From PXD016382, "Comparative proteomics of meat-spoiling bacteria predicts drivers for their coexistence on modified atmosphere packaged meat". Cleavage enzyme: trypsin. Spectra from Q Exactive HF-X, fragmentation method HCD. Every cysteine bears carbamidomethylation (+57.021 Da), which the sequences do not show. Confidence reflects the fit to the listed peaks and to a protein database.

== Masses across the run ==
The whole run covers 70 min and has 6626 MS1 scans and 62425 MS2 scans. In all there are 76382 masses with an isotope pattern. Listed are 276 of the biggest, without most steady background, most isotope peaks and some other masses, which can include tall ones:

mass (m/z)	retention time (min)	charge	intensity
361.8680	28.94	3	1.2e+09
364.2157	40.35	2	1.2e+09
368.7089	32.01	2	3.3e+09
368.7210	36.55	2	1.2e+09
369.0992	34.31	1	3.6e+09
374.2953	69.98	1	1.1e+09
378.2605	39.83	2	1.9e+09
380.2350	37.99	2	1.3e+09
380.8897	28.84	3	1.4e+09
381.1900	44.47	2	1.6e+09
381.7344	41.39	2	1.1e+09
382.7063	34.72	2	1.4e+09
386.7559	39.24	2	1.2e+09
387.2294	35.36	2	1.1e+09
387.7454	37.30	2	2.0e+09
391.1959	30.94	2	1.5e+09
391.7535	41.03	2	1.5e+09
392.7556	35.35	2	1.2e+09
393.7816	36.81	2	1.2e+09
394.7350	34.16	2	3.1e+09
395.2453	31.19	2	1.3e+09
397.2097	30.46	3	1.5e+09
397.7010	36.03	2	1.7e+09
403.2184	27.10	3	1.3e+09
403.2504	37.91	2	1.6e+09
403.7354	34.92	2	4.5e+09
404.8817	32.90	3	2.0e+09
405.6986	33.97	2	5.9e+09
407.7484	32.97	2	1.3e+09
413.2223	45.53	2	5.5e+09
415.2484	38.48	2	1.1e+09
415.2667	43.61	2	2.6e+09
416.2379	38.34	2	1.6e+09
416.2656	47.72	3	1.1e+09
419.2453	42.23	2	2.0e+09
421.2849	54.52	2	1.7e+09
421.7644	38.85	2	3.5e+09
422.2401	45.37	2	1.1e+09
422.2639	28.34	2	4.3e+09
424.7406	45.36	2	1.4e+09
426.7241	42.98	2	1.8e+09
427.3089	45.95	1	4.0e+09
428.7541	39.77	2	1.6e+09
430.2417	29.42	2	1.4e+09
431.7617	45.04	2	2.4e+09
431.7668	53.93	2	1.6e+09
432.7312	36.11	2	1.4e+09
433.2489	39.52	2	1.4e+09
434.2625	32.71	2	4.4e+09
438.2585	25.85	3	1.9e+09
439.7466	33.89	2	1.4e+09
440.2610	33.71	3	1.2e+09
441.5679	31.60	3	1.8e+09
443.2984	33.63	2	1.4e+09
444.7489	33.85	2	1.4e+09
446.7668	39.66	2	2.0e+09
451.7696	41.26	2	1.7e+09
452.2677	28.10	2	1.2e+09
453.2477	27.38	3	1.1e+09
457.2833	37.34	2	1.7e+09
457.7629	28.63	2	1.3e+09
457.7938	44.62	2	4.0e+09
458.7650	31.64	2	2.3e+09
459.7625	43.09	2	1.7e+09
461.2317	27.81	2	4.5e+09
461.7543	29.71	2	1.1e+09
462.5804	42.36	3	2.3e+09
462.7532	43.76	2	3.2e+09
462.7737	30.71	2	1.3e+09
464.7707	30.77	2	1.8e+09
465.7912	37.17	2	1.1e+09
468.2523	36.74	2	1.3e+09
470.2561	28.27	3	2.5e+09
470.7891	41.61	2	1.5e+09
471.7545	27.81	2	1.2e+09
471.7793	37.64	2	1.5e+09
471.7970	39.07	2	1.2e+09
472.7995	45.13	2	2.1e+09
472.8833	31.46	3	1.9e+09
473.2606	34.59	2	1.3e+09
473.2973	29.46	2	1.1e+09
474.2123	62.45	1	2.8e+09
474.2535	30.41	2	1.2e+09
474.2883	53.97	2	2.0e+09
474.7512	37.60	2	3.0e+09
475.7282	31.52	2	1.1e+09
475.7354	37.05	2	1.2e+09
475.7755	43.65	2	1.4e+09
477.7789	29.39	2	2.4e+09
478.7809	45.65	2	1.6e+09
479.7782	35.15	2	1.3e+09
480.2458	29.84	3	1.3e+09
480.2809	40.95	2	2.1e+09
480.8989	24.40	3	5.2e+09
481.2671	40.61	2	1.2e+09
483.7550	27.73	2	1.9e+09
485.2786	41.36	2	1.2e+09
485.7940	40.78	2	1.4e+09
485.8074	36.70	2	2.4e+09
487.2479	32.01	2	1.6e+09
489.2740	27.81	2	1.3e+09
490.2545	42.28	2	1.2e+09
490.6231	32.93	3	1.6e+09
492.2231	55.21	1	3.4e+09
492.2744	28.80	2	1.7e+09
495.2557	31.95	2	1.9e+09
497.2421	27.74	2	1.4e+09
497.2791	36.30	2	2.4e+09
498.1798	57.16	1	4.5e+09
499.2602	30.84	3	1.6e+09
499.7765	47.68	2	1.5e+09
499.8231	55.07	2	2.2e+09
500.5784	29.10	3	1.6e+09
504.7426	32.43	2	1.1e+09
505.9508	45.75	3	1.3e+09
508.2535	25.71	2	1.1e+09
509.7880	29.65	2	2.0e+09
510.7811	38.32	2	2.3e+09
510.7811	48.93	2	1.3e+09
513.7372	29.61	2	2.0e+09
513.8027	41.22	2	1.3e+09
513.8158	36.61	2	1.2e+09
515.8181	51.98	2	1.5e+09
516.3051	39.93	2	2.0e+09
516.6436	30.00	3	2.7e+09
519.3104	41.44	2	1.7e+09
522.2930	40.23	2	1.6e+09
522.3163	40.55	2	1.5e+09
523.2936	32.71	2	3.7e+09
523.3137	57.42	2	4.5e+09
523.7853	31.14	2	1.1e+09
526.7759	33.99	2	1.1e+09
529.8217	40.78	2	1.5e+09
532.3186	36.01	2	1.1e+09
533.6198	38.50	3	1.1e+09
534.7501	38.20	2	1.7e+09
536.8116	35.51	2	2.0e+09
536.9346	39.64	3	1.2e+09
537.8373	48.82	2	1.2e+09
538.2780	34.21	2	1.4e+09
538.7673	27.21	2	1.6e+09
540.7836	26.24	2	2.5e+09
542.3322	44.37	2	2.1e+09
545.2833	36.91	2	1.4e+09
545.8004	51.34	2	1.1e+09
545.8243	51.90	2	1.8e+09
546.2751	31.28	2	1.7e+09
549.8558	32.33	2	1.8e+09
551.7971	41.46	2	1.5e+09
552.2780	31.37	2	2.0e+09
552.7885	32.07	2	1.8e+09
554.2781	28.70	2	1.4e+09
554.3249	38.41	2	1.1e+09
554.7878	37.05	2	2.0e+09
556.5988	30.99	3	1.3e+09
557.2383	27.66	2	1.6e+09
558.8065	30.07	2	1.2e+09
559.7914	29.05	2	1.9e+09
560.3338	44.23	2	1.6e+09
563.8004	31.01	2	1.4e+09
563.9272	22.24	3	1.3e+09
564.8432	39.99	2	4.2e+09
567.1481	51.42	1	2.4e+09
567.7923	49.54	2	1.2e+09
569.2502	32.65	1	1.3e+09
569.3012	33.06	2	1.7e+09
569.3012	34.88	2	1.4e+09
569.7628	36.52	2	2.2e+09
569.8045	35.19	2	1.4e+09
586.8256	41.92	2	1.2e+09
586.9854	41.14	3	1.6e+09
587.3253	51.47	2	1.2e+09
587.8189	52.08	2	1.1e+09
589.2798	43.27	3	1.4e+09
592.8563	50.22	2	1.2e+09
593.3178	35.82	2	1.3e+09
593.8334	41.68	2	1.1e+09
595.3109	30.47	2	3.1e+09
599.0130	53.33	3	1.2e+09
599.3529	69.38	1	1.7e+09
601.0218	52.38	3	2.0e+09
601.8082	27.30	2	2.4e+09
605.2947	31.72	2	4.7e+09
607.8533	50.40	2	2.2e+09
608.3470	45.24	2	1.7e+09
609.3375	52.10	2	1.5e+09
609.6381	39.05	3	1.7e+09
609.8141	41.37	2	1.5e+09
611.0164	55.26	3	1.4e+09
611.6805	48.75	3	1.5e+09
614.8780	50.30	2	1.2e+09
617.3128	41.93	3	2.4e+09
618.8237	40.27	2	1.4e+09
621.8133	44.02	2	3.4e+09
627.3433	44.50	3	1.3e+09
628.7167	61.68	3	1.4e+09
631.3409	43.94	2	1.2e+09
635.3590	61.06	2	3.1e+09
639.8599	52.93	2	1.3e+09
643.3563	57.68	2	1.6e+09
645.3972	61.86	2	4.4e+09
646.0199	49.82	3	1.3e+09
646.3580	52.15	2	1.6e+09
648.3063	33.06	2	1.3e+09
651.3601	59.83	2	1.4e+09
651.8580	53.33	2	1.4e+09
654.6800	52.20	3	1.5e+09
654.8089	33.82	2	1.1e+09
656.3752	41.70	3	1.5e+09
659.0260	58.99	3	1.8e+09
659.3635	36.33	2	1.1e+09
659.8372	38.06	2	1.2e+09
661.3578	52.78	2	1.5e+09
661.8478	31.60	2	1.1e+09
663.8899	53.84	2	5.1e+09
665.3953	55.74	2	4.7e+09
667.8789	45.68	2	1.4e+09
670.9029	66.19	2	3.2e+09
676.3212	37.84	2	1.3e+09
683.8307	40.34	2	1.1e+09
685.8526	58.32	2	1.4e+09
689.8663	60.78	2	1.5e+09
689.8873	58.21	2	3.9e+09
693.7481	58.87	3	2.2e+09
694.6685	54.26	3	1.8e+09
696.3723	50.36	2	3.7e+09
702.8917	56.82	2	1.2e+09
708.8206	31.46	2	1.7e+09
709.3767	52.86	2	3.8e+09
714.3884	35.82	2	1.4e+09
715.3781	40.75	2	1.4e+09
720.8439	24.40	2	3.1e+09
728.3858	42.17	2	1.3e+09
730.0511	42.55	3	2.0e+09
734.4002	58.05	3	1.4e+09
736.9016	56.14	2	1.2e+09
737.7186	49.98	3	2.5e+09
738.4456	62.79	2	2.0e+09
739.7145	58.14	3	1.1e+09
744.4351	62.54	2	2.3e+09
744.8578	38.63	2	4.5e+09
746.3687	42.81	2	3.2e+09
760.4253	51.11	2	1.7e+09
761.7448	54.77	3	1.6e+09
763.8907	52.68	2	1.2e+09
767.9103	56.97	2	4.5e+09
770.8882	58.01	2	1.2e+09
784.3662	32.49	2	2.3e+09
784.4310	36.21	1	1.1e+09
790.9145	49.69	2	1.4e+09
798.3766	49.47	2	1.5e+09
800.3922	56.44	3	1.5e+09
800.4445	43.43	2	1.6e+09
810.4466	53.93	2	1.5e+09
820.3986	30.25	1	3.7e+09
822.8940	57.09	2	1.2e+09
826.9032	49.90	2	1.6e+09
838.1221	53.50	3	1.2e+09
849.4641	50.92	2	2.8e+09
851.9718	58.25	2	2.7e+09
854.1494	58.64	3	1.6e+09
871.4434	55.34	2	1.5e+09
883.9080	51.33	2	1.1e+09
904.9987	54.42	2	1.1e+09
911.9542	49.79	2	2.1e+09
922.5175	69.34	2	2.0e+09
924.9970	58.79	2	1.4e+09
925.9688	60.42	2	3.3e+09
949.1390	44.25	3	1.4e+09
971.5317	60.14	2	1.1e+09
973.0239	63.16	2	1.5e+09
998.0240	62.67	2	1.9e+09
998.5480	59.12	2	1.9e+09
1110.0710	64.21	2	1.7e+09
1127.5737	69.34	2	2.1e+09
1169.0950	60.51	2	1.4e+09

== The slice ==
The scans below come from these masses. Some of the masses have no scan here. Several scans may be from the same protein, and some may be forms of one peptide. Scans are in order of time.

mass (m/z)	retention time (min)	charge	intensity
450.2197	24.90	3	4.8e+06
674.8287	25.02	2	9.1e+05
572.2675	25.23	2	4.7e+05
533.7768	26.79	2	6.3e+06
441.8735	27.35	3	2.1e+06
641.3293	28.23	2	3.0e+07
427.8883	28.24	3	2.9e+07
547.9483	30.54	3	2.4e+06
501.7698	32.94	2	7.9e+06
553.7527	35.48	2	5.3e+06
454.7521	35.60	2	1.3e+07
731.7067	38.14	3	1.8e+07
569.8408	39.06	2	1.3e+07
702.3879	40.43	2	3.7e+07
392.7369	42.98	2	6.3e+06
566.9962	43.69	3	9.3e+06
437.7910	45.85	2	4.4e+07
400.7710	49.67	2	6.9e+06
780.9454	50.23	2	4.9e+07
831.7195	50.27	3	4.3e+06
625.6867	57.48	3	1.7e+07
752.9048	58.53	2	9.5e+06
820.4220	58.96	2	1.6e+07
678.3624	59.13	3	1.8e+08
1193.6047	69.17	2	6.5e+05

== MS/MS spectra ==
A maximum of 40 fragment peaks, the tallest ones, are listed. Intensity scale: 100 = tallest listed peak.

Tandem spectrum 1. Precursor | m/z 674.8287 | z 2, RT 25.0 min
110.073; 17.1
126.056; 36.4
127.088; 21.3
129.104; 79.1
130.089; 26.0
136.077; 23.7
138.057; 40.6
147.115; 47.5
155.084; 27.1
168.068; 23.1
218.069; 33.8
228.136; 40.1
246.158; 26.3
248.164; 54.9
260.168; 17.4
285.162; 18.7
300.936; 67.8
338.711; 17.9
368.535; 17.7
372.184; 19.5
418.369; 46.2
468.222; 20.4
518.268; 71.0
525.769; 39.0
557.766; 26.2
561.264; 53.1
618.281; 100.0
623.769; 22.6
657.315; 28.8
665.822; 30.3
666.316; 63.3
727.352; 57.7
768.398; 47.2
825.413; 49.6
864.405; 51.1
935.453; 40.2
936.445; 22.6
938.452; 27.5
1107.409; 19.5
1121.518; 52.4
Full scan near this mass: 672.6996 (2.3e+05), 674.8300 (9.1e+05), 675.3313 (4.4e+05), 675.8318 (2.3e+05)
Ion assignments: 147.115 [y1 +K]; 248.164 [y2 +T]; 727.352 [y6]; 864.405 [y7 +H]; 935.453 [y8 +A]; 468.222 [y8++]; 1121.518 [y10 +GE]; 561.264 [y10++]; 618.281 [y11++ +N]; 228.136 [b2 +IN]; 285.162 [b3 +G]; 129.104 [y1-H2O]; 130.089 [y1-NH3]; 665.822 [parent-H2O++]; 666.316 [parent-NH3++]; 110.073 [immonium H]; 136.077 [immonium Y]
Candidate: INGEAHGQMYTK, 99%

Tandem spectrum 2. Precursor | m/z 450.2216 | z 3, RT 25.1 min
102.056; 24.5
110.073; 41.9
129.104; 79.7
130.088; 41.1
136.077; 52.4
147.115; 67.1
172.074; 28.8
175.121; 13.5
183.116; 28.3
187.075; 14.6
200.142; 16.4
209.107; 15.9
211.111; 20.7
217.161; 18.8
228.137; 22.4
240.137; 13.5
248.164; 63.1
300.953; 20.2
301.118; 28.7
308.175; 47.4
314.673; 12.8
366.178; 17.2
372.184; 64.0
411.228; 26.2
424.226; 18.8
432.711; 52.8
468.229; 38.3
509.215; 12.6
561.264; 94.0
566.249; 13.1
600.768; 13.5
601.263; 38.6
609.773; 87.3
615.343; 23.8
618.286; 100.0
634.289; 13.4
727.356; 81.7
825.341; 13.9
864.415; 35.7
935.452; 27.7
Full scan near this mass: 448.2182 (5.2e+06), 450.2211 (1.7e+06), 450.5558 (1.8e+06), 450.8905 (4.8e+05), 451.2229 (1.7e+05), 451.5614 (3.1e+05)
The same neutral mass as scan 1, at another charge and at about the same time. The peaks in common include that scan's y1, y2, y6, y7, y8, y8++, y10++ and y11++.
Ion assignments: 147.115 [y1 +K]; 248.164 [y2 +T]; 411.228 [y3 +Y]; 727.356 [y6 +GQM]; 864.415 [y7 +H]; 432.711 [y7++]; 935.452 [y8 +A]; 468.229 [y8++]; 561.264 [y10++ +GE]; 618.286 [y11++ +N]; 228.137 [b2 +IN]; 129.104 [y1-H2O]; 130.088 [y1-NH3]; 609.773 [y11-NH3++]; 211.111 [b2-NH3]; 200.142 [a2]; 172.074 [internal-NG]; 187.075 [internal-GE]; 209.107 [internal-AH]; 301.118 [internal-NGE]; 102.056 [immonium E]; 110.073 [immonium H]; 136.077 [immonium Y]
Candidate: INGEAHGQMYTK, 99%

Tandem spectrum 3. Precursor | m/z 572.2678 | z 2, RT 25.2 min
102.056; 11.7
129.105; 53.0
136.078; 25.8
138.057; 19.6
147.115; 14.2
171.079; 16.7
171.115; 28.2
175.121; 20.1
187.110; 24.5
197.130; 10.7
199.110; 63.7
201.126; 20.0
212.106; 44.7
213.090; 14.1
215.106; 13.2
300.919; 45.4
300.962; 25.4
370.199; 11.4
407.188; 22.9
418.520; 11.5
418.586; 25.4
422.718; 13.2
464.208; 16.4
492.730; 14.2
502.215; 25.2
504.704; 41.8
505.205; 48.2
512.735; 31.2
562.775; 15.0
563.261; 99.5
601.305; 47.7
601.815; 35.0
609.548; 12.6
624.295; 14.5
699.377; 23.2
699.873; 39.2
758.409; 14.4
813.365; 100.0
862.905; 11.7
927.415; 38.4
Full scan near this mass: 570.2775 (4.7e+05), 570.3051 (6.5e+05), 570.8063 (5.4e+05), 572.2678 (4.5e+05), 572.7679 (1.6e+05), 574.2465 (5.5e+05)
Ion assignments: no assignments
Candidate: none found

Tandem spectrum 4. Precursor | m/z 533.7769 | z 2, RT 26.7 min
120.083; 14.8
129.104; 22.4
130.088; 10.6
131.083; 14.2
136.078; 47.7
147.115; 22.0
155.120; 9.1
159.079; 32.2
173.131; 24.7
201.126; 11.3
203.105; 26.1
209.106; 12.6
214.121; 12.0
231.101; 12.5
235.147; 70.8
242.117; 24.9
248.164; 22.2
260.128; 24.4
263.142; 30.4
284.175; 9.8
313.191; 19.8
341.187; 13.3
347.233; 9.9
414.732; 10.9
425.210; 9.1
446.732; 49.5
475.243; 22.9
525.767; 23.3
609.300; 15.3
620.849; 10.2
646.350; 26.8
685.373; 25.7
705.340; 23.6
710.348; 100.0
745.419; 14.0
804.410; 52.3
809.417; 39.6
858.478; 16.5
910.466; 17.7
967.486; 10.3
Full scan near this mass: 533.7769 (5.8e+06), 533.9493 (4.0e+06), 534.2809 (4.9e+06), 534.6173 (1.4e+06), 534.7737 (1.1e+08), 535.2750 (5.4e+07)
Ion assignments: 147.115 [y1 +K]; 284.175 [y2 +H]; 705.340 [y6]; 804.410 [y7 +V]; 263.142 [b2 +YV]; 129.104 [y1-H2O]; 130.088 [y1-NH3]; 235.147 [a2]; 136.078 [immonium Y]
Candidate: YVVGNSYHK, 98%
Another precursor seems to contribute: TGTVTM[Oxidation]DVTK (2+), giving 159.079 [b2]; 248.164 [y2]; 260.128 [b3]; 347.233 [y3]; 609.300 [y5]; 710.348 [y6]; 809.417 [y7]; 910.466 [y8]; 967.486 [y9]

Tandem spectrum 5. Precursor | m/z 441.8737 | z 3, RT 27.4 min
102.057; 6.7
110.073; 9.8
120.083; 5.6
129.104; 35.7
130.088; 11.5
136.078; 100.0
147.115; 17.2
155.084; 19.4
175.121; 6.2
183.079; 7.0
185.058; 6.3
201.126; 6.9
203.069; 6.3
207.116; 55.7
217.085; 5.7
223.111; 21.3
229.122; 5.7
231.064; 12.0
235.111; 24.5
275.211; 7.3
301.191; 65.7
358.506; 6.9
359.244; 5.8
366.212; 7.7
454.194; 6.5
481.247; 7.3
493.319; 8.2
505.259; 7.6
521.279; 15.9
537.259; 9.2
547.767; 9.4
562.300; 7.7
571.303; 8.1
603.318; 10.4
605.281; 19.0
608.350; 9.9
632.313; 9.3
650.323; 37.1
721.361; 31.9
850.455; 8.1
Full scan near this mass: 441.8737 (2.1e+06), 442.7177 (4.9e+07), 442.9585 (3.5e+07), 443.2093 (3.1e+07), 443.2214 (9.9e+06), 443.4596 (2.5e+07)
Ion assignments: 175.121 [y1 +R]; 537.259 [y9++]; 223.111 [a2]; 110.073 [immonium H]; 120.083 [immonium F]; 136.078 [immonium Y]
Candidate: SYPM[Oxidation]NQHGFAR, 60%

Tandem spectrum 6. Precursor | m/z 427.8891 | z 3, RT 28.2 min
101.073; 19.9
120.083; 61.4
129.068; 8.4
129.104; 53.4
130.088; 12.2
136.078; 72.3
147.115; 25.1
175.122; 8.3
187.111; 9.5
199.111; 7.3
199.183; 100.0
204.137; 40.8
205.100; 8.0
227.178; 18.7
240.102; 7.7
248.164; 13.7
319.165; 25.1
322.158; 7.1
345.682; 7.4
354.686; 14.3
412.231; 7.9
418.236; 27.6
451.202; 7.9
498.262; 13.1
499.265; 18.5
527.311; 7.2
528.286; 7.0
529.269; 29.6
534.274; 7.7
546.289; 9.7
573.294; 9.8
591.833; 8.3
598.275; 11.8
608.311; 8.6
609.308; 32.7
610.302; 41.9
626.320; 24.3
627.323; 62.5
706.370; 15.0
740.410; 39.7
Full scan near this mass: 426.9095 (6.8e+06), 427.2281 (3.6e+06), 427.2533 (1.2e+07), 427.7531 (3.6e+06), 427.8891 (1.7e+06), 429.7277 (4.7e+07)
Ion assignments: 147.115 [y1 +K]; 204.137 [y2 +G]; 319.165 [y3 +D]; 418.236 [y4 +V]; 573.294 [b5]; 129.104 [y1-H2O]; 130.088 [y1-NH3]; 187.111 [y2-NH3]; 528.286 [y5-H2O]; 529.269 [y5-NH3]; 101.073 [immonium Q]; 136.078 [immonium Y]
Candidate: LKEDSYQVDGK, 99%

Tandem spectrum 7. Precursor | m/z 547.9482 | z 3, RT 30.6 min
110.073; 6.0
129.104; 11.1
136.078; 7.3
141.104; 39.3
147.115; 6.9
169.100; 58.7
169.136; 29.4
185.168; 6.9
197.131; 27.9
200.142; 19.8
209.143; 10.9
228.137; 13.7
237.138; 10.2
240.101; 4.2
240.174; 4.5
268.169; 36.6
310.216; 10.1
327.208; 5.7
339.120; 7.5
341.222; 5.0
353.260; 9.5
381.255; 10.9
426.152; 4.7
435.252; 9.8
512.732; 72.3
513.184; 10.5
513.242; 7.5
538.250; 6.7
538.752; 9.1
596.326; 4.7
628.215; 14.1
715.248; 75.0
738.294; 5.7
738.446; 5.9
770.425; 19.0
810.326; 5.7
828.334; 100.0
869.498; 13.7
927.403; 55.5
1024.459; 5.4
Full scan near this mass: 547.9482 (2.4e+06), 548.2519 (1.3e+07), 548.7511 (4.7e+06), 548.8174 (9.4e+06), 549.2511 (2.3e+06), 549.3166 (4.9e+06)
Ion assignments: 147.115 [y1 +K]; 341.222 [y3 +PP]; 770.425 [y7]; 869.498 [y8 +V]; 435.252 [y8++]; 129.104 [y1-H2O]; 596.326 [y5-H2O]; 136.078 [immonium Y]
Candidate: FTDFPYVGVWSPPK isolated at M+2, 55%

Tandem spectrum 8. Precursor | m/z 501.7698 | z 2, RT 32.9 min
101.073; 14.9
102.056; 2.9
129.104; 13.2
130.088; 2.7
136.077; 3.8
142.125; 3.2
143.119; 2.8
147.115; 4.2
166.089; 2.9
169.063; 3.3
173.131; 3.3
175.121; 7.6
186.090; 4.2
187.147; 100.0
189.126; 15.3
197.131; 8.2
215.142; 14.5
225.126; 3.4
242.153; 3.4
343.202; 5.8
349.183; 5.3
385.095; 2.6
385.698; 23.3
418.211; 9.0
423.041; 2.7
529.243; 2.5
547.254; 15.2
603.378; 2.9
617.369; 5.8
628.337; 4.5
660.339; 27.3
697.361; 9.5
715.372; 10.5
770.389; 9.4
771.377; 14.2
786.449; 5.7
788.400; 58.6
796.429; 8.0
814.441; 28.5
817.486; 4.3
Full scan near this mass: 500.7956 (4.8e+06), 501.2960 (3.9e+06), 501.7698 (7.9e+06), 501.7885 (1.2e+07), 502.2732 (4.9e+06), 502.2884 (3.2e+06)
Ion assignments: 175.121 [y1 +R]; 418.211 [y3 +NE]; 547.254 [y4 +E]; 660.339 [y5 +L]; 788.400 [y6 +Q]; 215.142 [b2 +TI]; 343.202 [b3 +Q]; 529.243 [y4-H2O]; 770.389 [y6-H2O]; 771.377 [y6-NH3]; 385.698 [y6-H2O++]; 197.131 [b2-H2O]; 187.147 [a2]; 242.153 [internal-IQ]; 101.073 [immonium Q]; 102.056 [immonium E]
Candidate: TIQLENER, 99%

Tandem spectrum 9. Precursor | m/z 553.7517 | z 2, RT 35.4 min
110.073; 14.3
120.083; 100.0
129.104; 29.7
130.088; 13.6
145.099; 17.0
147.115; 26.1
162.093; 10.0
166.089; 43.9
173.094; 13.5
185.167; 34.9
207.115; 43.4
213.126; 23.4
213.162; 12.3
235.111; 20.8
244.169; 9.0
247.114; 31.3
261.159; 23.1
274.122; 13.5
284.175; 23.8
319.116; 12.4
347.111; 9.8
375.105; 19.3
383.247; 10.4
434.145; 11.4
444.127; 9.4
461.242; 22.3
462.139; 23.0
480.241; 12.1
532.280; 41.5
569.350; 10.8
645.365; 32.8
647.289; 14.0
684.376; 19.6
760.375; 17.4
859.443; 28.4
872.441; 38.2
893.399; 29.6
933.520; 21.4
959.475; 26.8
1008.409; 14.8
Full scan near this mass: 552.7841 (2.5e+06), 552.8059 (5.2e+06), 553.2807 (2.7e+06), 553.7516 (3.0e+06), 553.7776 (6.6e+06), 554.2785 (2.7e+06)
Ion assignments: 147.115 [y1 +K]; 261.159 [y2 +N]; 461.242 [y4 +AE]; 130.088 [y1-NH3]
Candidate: NCLEEAENK, 90%

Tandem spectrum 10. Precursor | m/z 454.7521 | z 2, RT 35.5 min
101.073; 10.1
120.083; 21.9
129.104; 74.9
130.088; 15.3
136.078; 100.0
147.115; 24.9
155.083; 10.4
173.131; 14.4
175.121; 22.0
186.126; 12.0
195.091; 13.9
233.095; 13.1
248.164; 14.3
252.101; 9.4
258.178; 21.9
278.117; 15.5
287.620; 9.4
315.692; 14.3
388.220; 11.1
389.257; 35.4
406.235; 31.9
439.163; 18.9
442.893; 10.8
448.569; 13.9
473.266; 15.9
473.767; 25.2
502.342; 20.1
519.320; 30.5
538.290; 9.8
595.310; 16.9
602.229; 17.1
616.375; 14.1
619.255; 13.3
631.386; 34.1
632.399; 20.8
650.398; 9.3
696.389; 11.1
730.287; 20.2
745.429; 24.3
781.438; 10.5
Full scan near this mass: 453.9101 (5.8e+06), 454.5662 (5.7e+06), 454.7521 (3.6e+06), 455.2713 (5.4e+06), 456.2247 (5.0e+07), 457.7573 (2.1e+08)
Ion assignments: 175.121 [y1 +R]; 389.257 [y3 +LT]; 502.342 [y4 +I]; 631.386 [y5 +E]; 745.429 [y6 +N]; 278.117 [b2 +YN]; 136.078 [immonium Y]
Candidate: YNEILTR, 99%
Another precursor seems to contribute: GHEDYQIIGTTK (3+), giving 147.115 [y1]; 195.091 [b2]; 248.164 [y2]; 406.235 [y4]; 439.163 [b4]; 519.320 [y5]; 602.229 [b5]; 730.287 [b6]

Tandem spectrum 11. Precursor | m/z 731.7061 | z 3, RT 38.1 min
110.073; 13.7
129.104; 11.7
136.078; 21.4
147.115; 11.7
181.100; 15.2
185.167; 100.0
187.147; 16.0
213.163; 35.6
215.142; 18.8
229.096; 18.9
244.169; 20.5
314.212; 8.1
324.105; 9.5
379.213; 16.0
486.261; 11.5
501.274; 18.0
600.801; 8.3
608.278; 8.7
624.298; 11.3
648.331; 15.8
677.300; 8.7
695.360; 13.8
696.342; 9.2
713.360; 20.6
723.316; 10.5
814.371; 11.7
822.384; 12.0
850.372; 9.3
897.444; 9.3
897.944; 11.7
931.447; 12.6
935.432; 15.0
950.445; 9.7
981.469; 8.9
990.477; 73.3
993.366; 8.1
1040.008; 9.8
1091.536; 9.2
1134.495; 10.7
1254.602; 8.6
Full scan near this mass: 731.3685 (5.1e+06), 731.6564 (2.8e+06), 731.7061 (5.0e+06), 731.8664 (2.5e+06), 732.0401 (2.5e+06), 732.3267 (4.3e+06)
Ion assignments: 147.115 [y1 +K]; 648.331 [y6]; 1091.536 [y10]; 1254.602 [y11 +Y]; 696.342 [y12++ +H]; 897.444 [y16++]; 1040.008 [y19++ +VGE]; 213.163 [b2 +LV]; 129.104 [y1-H2O]; 981.469 [y18-H2O++]; 185.167 [a2]; 110.073 [immonium H]; 136.078 [immonium Y]; 897.944 [y16++ iso1]
Candidate: LVGETVTTHYTVENPSSTEK isolated at M+1, 90%

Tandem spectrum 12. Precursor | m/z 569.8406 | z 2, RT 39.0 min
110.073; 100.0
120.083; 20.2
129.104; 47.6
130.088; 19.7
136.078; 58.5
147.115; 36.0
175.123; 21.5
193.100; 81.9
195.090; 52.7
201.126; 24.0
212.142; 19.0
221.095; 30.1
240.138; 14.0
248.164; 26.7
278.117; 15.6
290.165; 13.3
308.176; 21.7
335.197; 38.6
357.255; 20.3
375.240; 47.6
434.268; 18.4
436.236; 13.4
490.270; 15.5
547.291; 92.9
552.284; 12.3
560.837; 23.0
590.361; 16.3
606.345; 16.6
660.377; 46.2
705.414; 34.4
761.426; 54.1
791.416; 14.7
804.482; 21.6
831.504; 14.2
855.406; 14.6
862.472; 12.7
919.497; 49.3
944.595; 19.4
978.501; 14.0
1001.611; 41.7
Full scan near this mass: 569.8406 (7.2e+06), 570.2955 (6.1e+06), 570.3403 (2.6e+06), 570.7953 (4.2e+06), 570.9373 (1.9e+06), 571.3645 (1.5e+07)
Ion assignments: 147.115 [y1 +K]; 248.164 [y2 +T]; 335.197 [y3 +S]; 434.268 [y4 +V]; 590.361 [y6 +GV]; 831.504 [y8 +QL]; 944.595 [y9 +I]; 1001.611 [y10 +G]; 195.090 [b2 +HG]; 308.176 [b3 +I]; 436.236 [b4 +Q]; 606.345 [b6 +LG]; 705.414 [b7 +V]; 804.482 [b8 +V]; 129.104 [y1-H2O]; 130.088 [y1-NH3]; 290.165 [b3-H2O]; 560.837 [parent-H2O++]; 110.073 [immonium H]
Candidate: HGIQLGVVSTK, 99%

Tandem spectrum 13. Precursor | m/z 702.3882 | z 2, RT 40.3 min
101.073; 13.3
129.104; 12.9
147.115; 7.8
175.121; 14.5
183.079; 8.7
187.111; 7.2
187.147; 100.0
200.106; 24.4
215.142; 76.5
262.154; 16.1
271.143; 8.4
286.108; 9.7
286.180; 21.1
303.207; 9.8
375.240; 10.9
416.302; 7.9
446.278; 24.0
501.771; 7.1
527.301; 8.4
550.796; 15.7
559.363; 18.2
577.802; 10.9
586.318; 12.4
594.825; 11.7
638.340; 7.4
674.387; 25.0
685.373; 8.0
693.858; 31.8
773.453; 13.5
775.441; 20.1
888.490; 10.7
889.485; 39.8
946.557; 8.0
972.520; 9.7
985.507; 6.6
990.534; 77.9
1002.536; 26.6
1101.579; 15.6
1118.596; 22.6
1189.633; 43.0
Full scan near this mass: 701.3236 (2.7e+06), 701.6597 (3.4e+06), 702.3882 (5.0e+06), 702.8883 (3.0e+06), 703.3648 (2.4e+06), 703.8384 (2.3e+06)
Ion assignments: 175.121 [y1 +R]; 262.154 [y2 +S]; 375.240 [y3 +L]; 446.278 [y4 +A]; 559.363 [y5 +I]; 674.387 [y6 +D]; 775.441 [y7 +T]; 889.485 [y8 +N]; 990.534 [y9 +T]; 1118.596 [y10 +Q]; 1189.633 [y11 +A]; 215.142 [b2 +TL]; 286.180 [b3 +A]; 972.520 [y9-H2O]; 550.796 [y10-H2O++]; 586.318 [y11-H2O++]; 187.147 [a2]; 200.106 [internal-AQ]; 101.073 [immonium Q]
Candidate: TLAQTNTDIALSR, 99%

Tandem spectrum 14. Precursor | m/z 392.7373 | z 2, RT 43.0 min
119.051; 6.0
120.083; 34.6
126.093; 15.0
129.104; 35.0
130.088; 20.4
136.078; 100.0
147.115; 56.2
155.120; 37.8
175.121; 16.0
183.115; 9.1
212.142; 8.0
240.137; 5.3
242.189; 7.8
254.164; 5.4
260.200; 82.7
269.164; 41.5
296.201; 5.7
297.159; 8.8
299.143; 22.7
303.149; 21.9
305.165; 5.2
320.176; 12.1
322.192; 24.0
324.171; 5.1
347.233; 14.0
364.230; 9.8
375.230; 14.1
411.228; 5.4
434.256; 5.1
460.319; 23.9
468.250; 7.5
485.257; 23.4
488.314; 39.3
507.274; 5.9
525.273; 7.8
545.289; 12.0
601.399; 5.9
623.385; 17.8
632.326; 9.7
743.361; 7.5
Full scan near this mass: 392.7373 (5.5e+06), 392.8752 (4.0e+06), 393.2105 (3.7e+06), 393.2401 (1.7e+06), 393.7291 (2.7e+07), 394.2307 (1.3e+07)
Ion assignments: 147.115 [y1 +K]; 260.200 [y2 +I]; 488.314 [y4 +DI]; 297.159 [b3 +QPA]; 525.273 [b5 +DI]; 129.104 [y1-H2O]; 130.088 [y1-NH3]; 242.189 [y2-H2O]; 269.164 [a3]
Candidate: QPADIIK, 70%

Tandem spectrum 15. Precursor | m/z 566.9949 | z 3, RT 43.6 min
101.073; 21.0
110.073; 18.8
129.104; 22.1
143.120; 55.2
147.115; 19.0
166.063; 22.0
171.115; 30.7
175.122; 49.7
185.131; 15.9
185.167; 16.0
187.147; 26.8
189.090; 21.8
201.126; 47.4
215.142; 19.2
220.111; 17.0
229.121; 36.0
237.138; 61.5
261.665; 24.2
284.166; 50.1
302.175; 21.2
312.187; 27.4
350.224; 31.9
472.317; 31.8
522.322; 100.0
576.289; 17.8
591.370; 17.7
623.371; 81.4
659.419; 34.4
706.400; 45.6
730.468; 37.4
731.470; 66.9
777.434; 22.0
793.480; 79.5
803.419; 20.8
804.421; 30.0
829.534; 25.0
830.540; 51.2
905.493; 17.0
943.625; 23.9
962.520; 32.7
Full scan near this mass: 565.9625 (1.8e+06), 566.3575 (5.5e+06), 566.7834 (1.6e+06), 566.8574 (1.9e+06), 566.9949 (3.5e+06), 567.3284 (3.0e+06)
Ion assignments: 175.122 [y1 +R]; 522.322 [y4 +PIH]; 261.665 [y4++]; 623.371 [y5 +T]; 312.187 [y5++]; 793.480 [y7 +GI]; 237.138 [b2 +VH]; 350.224 [b3 +L]; 591.370 [b6 +AGL]; 706.400 [b7 +D]; 777.434 [b8 +A]; 905.493 [b9 +Q]; 962.520 [b10 +G]; 143.120 [internal-GL-CO]; 171.115 [internal-GL]; 185.131 [internal-LA]; 187.147 [internal-IT-CO]; 201.126 [internal-LD-CO]; 215.142 [internal-IT]; 229.121 [internal-LD]; 101.073 [immonium Q]; 110.073 [immonium H]
Candidate: VHLAGLDAQGITPIHR isolated at M+1, 99%

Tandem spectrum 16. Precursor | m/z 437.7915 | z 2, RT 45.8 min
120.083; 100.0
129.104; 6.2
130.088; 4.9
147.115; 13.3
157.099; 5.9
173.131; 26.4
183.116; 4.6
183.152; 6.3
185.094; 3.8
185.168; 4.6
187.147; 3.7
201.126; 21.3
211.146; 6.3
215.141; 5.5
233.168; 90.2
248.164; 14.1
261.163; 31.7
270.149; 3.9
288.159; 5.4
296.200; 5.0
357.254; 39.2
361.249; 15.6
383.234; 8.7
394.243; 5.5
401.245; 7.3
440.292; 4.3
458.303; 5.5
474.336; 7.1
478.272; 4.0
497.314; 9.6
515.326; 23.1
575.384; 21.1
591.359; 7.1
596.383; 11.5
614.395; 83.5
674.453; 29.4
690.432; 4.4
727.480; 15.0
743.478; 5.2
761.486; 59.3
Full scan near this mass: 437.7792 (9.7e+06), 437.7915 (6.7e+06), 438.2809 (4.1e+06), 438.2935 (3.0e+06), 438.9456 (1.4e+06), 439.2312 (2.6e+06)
Ion assignments: 147.115 [y1 +K]; 248.164 [y2 +T]; 361.249 [y3 +L]; 474.336 [y4 +I]; 575.384 [y5 +T]; 674.453 [y6 +V]; 761.486 [y7 +S]; 201.126 [b2 +IS]; 401.245 [b4 +VT]; 129.104 [y1-H2O]; 130.088 [y1-NH3]; 743.478 [y7-H2O]; 183.116 [b2-H2O]; 383.234 [b4-H2O]; 173.131 [a2]; 270.149 [internal-SVT-H2O]; 288.159 [internal-SVT]
Candidate: ISVTILTK, 99%
Another precursor seems to contribute: FLVGTPIK (2+), giving 261.163 [b2]; 357.254 [y3]; 458.303 [y4]; 515.326 [y5]; 614.395 [y6]; 727.480 [y7]

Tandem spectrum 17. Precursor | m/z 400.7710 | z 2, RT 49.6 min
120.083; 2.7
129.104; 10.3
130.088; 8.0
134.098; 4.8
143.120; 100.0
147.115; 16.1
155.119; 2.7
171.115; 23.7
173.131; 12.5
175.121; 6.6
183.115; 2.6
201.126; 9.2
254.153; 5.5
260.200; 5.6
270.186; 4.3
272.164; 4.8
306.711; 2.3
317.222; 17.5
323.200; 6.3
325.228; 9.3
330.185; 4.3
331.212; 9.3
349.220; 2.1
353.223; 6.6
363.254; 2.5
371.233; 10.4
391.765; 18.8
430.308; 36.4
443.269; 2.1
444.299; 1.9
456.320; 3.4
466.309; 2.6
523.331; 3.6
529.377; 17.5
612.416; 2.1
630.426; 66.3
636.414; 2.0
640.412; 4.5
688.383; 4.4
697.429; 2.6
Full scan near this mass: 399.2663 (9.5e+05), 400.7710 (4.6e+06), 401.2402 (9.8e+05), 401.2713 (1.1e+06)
Ion assignments: 147.115 [y1 +K]; 260.200 [y2 +I]; 317.222 [y3 +G]; 430.308 [y4 +L]; 529.377 [y5 +V]; 630.426 [y6 +T]; 171.115 [b2 +GL]; 272.164 [b3 +T]; 371.233 [b4 +V]; 129.104 [y1-H2O]; 130.088 [y1-NH3]; 612.416 [y6-H2O]; 306.711 [y6-H2O++]; 363.254 [y7-H2O++]; 254.153 [b3-H2O]; 353.223 [b4-H2O]; 466.309 [b5-H2O]; 523.331 [b6-H2O]; 636.414 [b7-H2O]; 143.120 [a2]; 391.765 [parent-H2O++]; 173.131 [internal-TV-CO]; 183.115 [internal-TV-H2O]; 201.126 [internal-TV]; 270.186 [internal-VLG]
Candidate: GLTVLGIK, 99%

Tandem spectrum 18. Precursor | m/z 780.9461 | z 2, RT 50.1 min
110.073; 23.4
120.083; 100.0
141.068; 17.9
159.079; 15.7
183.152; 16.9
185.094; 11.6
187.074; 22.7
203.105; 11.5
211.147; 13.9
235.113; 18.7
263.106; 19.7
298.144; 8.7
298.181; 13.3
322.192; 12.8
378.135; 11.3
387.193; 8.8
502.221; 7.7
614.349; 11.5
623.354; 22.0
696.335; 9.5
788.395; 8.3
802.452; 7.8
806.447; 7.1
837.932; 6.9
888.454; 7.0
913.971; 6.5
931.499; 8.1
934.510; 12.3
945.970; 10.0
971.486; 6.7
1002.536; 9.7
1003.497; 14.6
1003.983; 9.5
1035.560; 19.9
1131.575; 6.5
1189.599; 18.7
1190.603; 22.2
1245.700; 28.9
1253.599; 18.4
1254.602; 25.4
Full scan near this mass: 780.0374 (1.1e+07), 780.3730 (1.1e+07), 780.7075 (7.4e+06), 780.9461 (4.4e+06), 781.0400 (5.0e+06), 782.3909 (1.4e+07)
Ion assignments: 806.447 [y7]; 934.510 [y9 +GA]; 1035.560 [y10 +T]; 1245.700 [y12 +PL]; 623.354 [y12++]; 203.105 [b2 +TT]; 614.349 [y12-H2O++]; 185.094 [b2-H2O]; 298.181 [b3-H2O]
Candidate: TTIPLTGAYLNTPAK, 90%

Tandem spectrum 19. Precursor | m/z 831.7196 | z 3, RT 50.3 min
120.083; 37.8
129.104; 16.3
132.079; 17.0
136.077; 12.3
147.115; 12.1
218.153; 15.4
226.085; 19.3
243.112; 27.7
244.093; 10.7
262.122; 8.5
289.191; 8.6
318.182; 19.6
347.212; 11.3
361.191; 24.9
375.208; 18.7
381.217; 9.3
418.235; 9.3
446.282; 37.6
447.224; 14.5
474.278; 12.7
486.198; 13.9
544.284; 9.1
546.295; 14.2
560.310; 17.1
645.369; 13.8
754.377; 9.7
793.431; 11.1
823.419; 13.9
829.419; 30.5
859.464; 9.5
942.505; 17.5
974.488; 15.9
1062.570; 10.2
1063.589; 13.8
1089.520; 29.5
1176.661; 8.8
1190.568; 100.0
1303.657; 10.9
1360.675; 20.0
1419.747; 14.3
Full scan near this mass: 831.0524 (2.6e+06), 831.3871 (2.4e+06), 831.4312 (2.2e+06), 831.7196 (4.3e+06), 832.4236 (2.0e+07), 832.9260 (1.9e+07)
Ion assignments: 147.115 [y1 +K]; 218.153 [y2 +A]; 381.217 [y3 +Y]; 544.284 [y4 +Y]; 829.419 [y7 +GDI]; 942.505 [y8 +L]; 129.104 [y1-H2O]; 136.077 [immonium Y]
Candidate: DSSYLHTVCENNELGDIYYAK isolated at M+2, 75% / DSSYLHTVCEN[Deamidated]NELGDIYYAK isolated at M+1, 5% / DSSYLHTVCENN[Deamidated]ELGDIYYAK isolated at M+1, 5%

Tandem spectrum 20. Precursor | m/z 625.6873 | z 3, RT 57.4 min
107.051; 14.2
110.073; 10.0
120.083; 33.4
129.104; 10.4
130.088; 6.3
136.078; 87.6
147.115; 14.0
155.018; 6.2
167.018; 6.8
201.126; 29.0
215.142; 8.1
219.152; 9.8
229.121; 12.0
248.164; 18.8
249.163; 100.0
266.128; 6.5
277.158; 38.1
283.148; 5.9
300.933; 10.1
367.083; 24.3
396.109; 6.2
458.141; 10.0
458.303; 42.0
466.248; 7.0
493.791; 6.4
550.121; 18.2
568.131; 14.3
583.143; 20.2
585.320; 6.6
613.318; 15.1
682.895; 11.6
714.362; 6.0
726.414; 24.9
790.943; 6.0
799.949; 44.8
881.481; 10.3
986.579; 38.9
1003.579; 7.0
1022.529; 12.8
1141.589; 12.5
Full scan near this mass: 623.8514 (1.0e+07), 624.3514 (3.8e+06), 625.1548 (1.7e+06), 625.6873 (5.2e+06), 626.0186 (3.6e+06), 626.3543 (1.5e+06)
Ion assignments: 147.115 [y1 +K]; 248.164 [y2 +T]; 458.303 [y4 +PL]; 986.579 [y9]; 493.791 [y9++]; 682.895 [y13++]; 726.414 [y14++ +S]; 799.949 [y15++ +F]; 881.481 [y16++ +Y]; 277.158 [b2 +LY]; 129.104 [y1-H2O]; 130.088 [y1-NH3]; 790.943 [y15-H2O++]; 249.163 [a2]; 201.126 [internal-SI]; 215.142 [internal-LT]; 266.128 [internal-GAH]; 110.073 [immonium H]; 120.083 [immonium F]; 136.078 [immonium Y]
Candidate: LYFSIGAHPGFNIPLTK, 99%

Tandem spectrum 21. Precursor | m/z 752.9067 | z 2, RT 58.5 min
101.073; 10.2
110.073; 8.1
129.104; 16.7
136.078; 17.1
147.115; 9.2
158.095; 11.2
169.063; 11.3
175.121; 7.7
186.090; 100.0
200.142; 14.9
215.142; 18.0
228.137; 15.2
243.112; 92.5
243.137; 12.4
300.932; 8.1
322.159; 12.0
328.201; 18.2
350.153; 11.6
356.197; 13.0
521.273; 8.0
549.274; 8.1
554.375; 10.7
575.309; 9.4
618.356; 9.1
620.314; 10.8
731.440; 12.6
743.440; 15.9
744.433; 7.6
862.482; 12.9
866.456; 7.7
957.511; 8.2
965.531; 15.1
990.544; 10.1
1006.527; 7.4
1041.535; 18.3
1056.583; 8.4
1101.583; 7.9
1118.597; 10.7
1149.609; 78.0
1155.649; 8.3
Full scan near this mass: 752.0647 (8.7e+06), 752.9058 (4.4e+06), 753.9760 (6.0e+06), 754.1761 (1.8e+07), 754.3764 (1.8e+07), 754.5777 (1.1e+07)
Ion assignments: 147.115 [y1 +K]; 549.274 [y4 +WSE]; 620.314 [y5 +A]; 866.456 [y7 +FV]; 965.531 [y8 +V]; 1149.609 [y10 +PS]; 575.309 [y10++]; 186.090 [b2 +NA]; 243.112 [b3 +G]; 356.197 [b4 +I]; 129.104 [y1-H2O]; 169.063 [b2-NH3]; 158.095 [a2]; 328.201 [a4]
Candidate: NAGIPSVFVAWSEK, 99%

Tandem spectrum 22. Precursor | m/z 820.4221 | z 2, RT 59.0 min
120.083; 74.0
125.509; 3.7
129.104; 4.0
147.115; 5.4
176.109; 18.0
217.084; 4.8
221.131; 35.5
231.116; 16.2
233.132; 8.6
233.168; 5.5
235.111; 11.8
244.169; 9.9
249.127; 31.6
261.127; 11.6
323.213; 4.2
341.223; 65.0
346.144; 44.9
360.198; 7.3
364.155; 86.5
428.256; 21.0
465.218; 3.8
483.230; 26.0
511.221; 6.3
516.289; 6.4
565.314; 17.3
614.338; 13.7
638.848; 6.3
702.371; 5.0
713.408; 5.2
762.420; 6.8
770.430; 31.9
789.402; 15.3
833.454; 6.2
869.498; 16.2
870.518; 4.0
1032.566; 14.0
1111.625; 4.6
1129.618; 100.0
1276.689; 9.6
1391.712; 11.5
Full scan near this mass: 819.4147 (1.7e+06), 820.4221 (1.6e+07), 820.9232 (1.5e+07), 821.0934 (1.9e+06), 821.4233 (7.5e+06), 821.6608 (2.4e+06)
Ion assignments: 147.115 [y1 +K]; 244.169 [y2 +P]; 341.223 [y3 +P]; 428.256 [y4 +S]; 614.338 [y5 +W]; 713.408 [y6 +V]; 770.430 [y7 +G]; 869.498 [y8 +V]; 1032.566 [y9 +Y]; 1129.618 [y10 +P]; 565.314 [y10++]; 1276.689 [y11 +F]; 638.848 [y11++]; 1391.712 [y12 +D]; 249.127 [b2 +FT]; 364.155 [b3 +D]; 511.221 [b4 +F]; 129.104 [y1-H2O]; 323.213 [y3-H2O]; 231.116 [b2-H2O]; 346.144 [b3-H2O]; 221.131 [a2]; 483.230 [a4]; 217.084 [internal-TD]; 233.132 [internal-PY-CO]; 261.127 [internal-PY]; 360.198 [internal-PYV]; 516.289 [internal-PYVGV]; 702.371 [internal-PYVGVW]; 120.083 [immonium F]
Candidate: FTDFPYVGVWSPPK, 99%

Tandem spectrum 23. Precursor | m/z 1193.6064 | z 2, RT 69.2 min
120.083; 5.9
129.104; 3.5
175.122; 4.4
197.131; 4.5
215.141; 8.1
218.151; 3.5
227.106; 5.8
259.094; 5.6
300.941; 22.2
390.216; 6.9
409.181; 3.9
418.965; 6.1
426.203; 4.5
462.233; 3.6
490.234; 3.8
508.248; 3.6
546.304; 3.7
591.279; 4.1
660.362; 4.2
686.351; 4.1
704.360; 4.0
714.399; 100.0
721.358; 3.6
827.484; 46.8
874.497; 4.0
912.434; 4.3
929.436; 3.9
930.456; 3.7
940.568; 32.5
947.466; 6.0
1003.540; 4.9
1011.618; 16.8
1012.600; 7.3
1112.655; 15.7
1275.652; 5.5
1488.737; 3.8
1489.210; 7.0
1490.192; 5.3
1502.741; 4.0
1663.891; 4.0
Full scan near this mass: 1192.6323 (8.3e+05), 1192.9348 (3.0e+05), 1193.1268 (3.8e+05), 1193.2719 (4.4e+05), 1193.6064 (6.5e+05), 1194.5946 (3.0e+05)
Ion assignments: no assignments
Candidate: not identified

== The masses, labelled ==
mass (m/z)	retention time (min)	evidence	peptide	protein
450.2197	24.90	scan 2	INGEAHGQMYTK	Gfo/Idh/MocA family oxidoreductase (A0AAW9JYF8)
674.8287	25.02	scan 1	INGEAHGQMYTK	Gfo/Idh/MocA family oxidoreductase (A0AAW9JYF8)
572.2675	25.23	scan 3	no label	-
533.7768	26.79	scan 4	YVVGNSYHK	Gfo/Idh/MocA family oxidoreductase (A0AAW9JYF8)
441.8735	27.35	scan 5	SYPM[Oxidation]NQHGFAR (uncertain)	Aldose 1-epimerase family protein (A0AAW9KA81), if the peptide is right
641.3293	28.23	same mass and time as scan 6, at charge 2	LKEDSYQVDGK	Aldose 1-epimerase family protein (A0AAW9KA81)
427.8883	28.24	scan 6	LKEDSYQVDGK	Aldose 1-epimerase family protein (A0AAW9KA81)
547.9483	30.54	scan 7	FTDFPYVGVWSPPK isolated at M+2 (uncertain)	Aldose 1-epimerase family protein (A0AAW9KA81), if the peptide is right
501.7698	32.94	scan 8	TIQLENER	Aldose 1-epimerase family protein (A0AAW9KA81)
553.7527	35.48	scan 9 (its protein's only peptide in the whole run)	NCLEEAENK	Tetratricopeptide repeat protein (A0AAW8RF55) (rests on one peptide)
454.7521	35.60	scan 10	YNEILTR	ppaX
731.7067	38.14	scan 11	LVGETVTTHYTVENPSSTEK isolated at M+1	Aldose 1-epimerase family protein (A0AAW9KA81)
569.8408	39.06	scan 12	HGIQLGVVSTK	ppaX
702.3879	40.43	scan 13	TLAQTNTDIALSR	Aldose 1-epimerase family protein (A0AAW9KA81)
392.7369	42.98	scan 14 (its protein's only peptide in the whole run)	QPADIIK (uncertain)	3-dehydroquinate dehydratase (A0AB35G0G2), if the peptide is right (rests on one peptide)
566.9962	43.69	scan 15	VHLAGLDAQGITPIHR isolated at M+1	rnhB
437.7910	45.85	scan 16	ISVTILTK	Aldose 1-epimerase family protein (A0AAW9KA81)
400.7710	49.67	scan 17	GLTVLGIK	ppaX
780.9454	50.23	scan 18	TTIPLTGAYLNTPAK	Aldose 1-epimerase family protein (A0AAW9KA81)
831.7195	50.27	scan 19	DSSYLHTVCENNELGDIYYAK isolated at M+2 (uncertain)	Gfo/Idh/MocA family oxidoreductase (A0AAW9JYF8)
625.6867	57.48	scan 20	LYFSIGAHPGFNIPLTK	Aldose 1-epimerase family protein (A0AAW9KA81)
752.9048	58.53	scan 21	NAGIPSVFVAWSEK	ppaX
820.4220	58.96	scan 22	FTDFPYVGVWSPPK	Aldose 1-epimerase family protein (A0AAW9KA81)
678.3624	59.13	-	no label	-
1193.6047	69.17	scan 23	no label	-

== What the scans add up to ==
- Scans 1, 2, 4 and 19: 3 peptides of Gfo/Idh/MocA family oxidoreductase (RAK27_01730, A0AAW9JYF8). These scans cover residues 132-152, 200-208 and 280-291 of its 359 residues.
- Scans 6, 8, 11, 13, 16, 18, 20 and 22: 8 peptides of Aldose 1-epimerase family protein (RAK27_17895, A0AAW9KA81). These scans cover residues 2-17, 56-66, 117-153, 171-198 and 231-244 of its 292 residues. Scans 5 and 7 may belong here too.
- Scans 10, 12, 17 and 21: 4 peptides of Pyrophosphatase PpaX (ppaX, A0AAW9K5U3). These scans cover residues 97-122 and 173-186 of its 216 residues.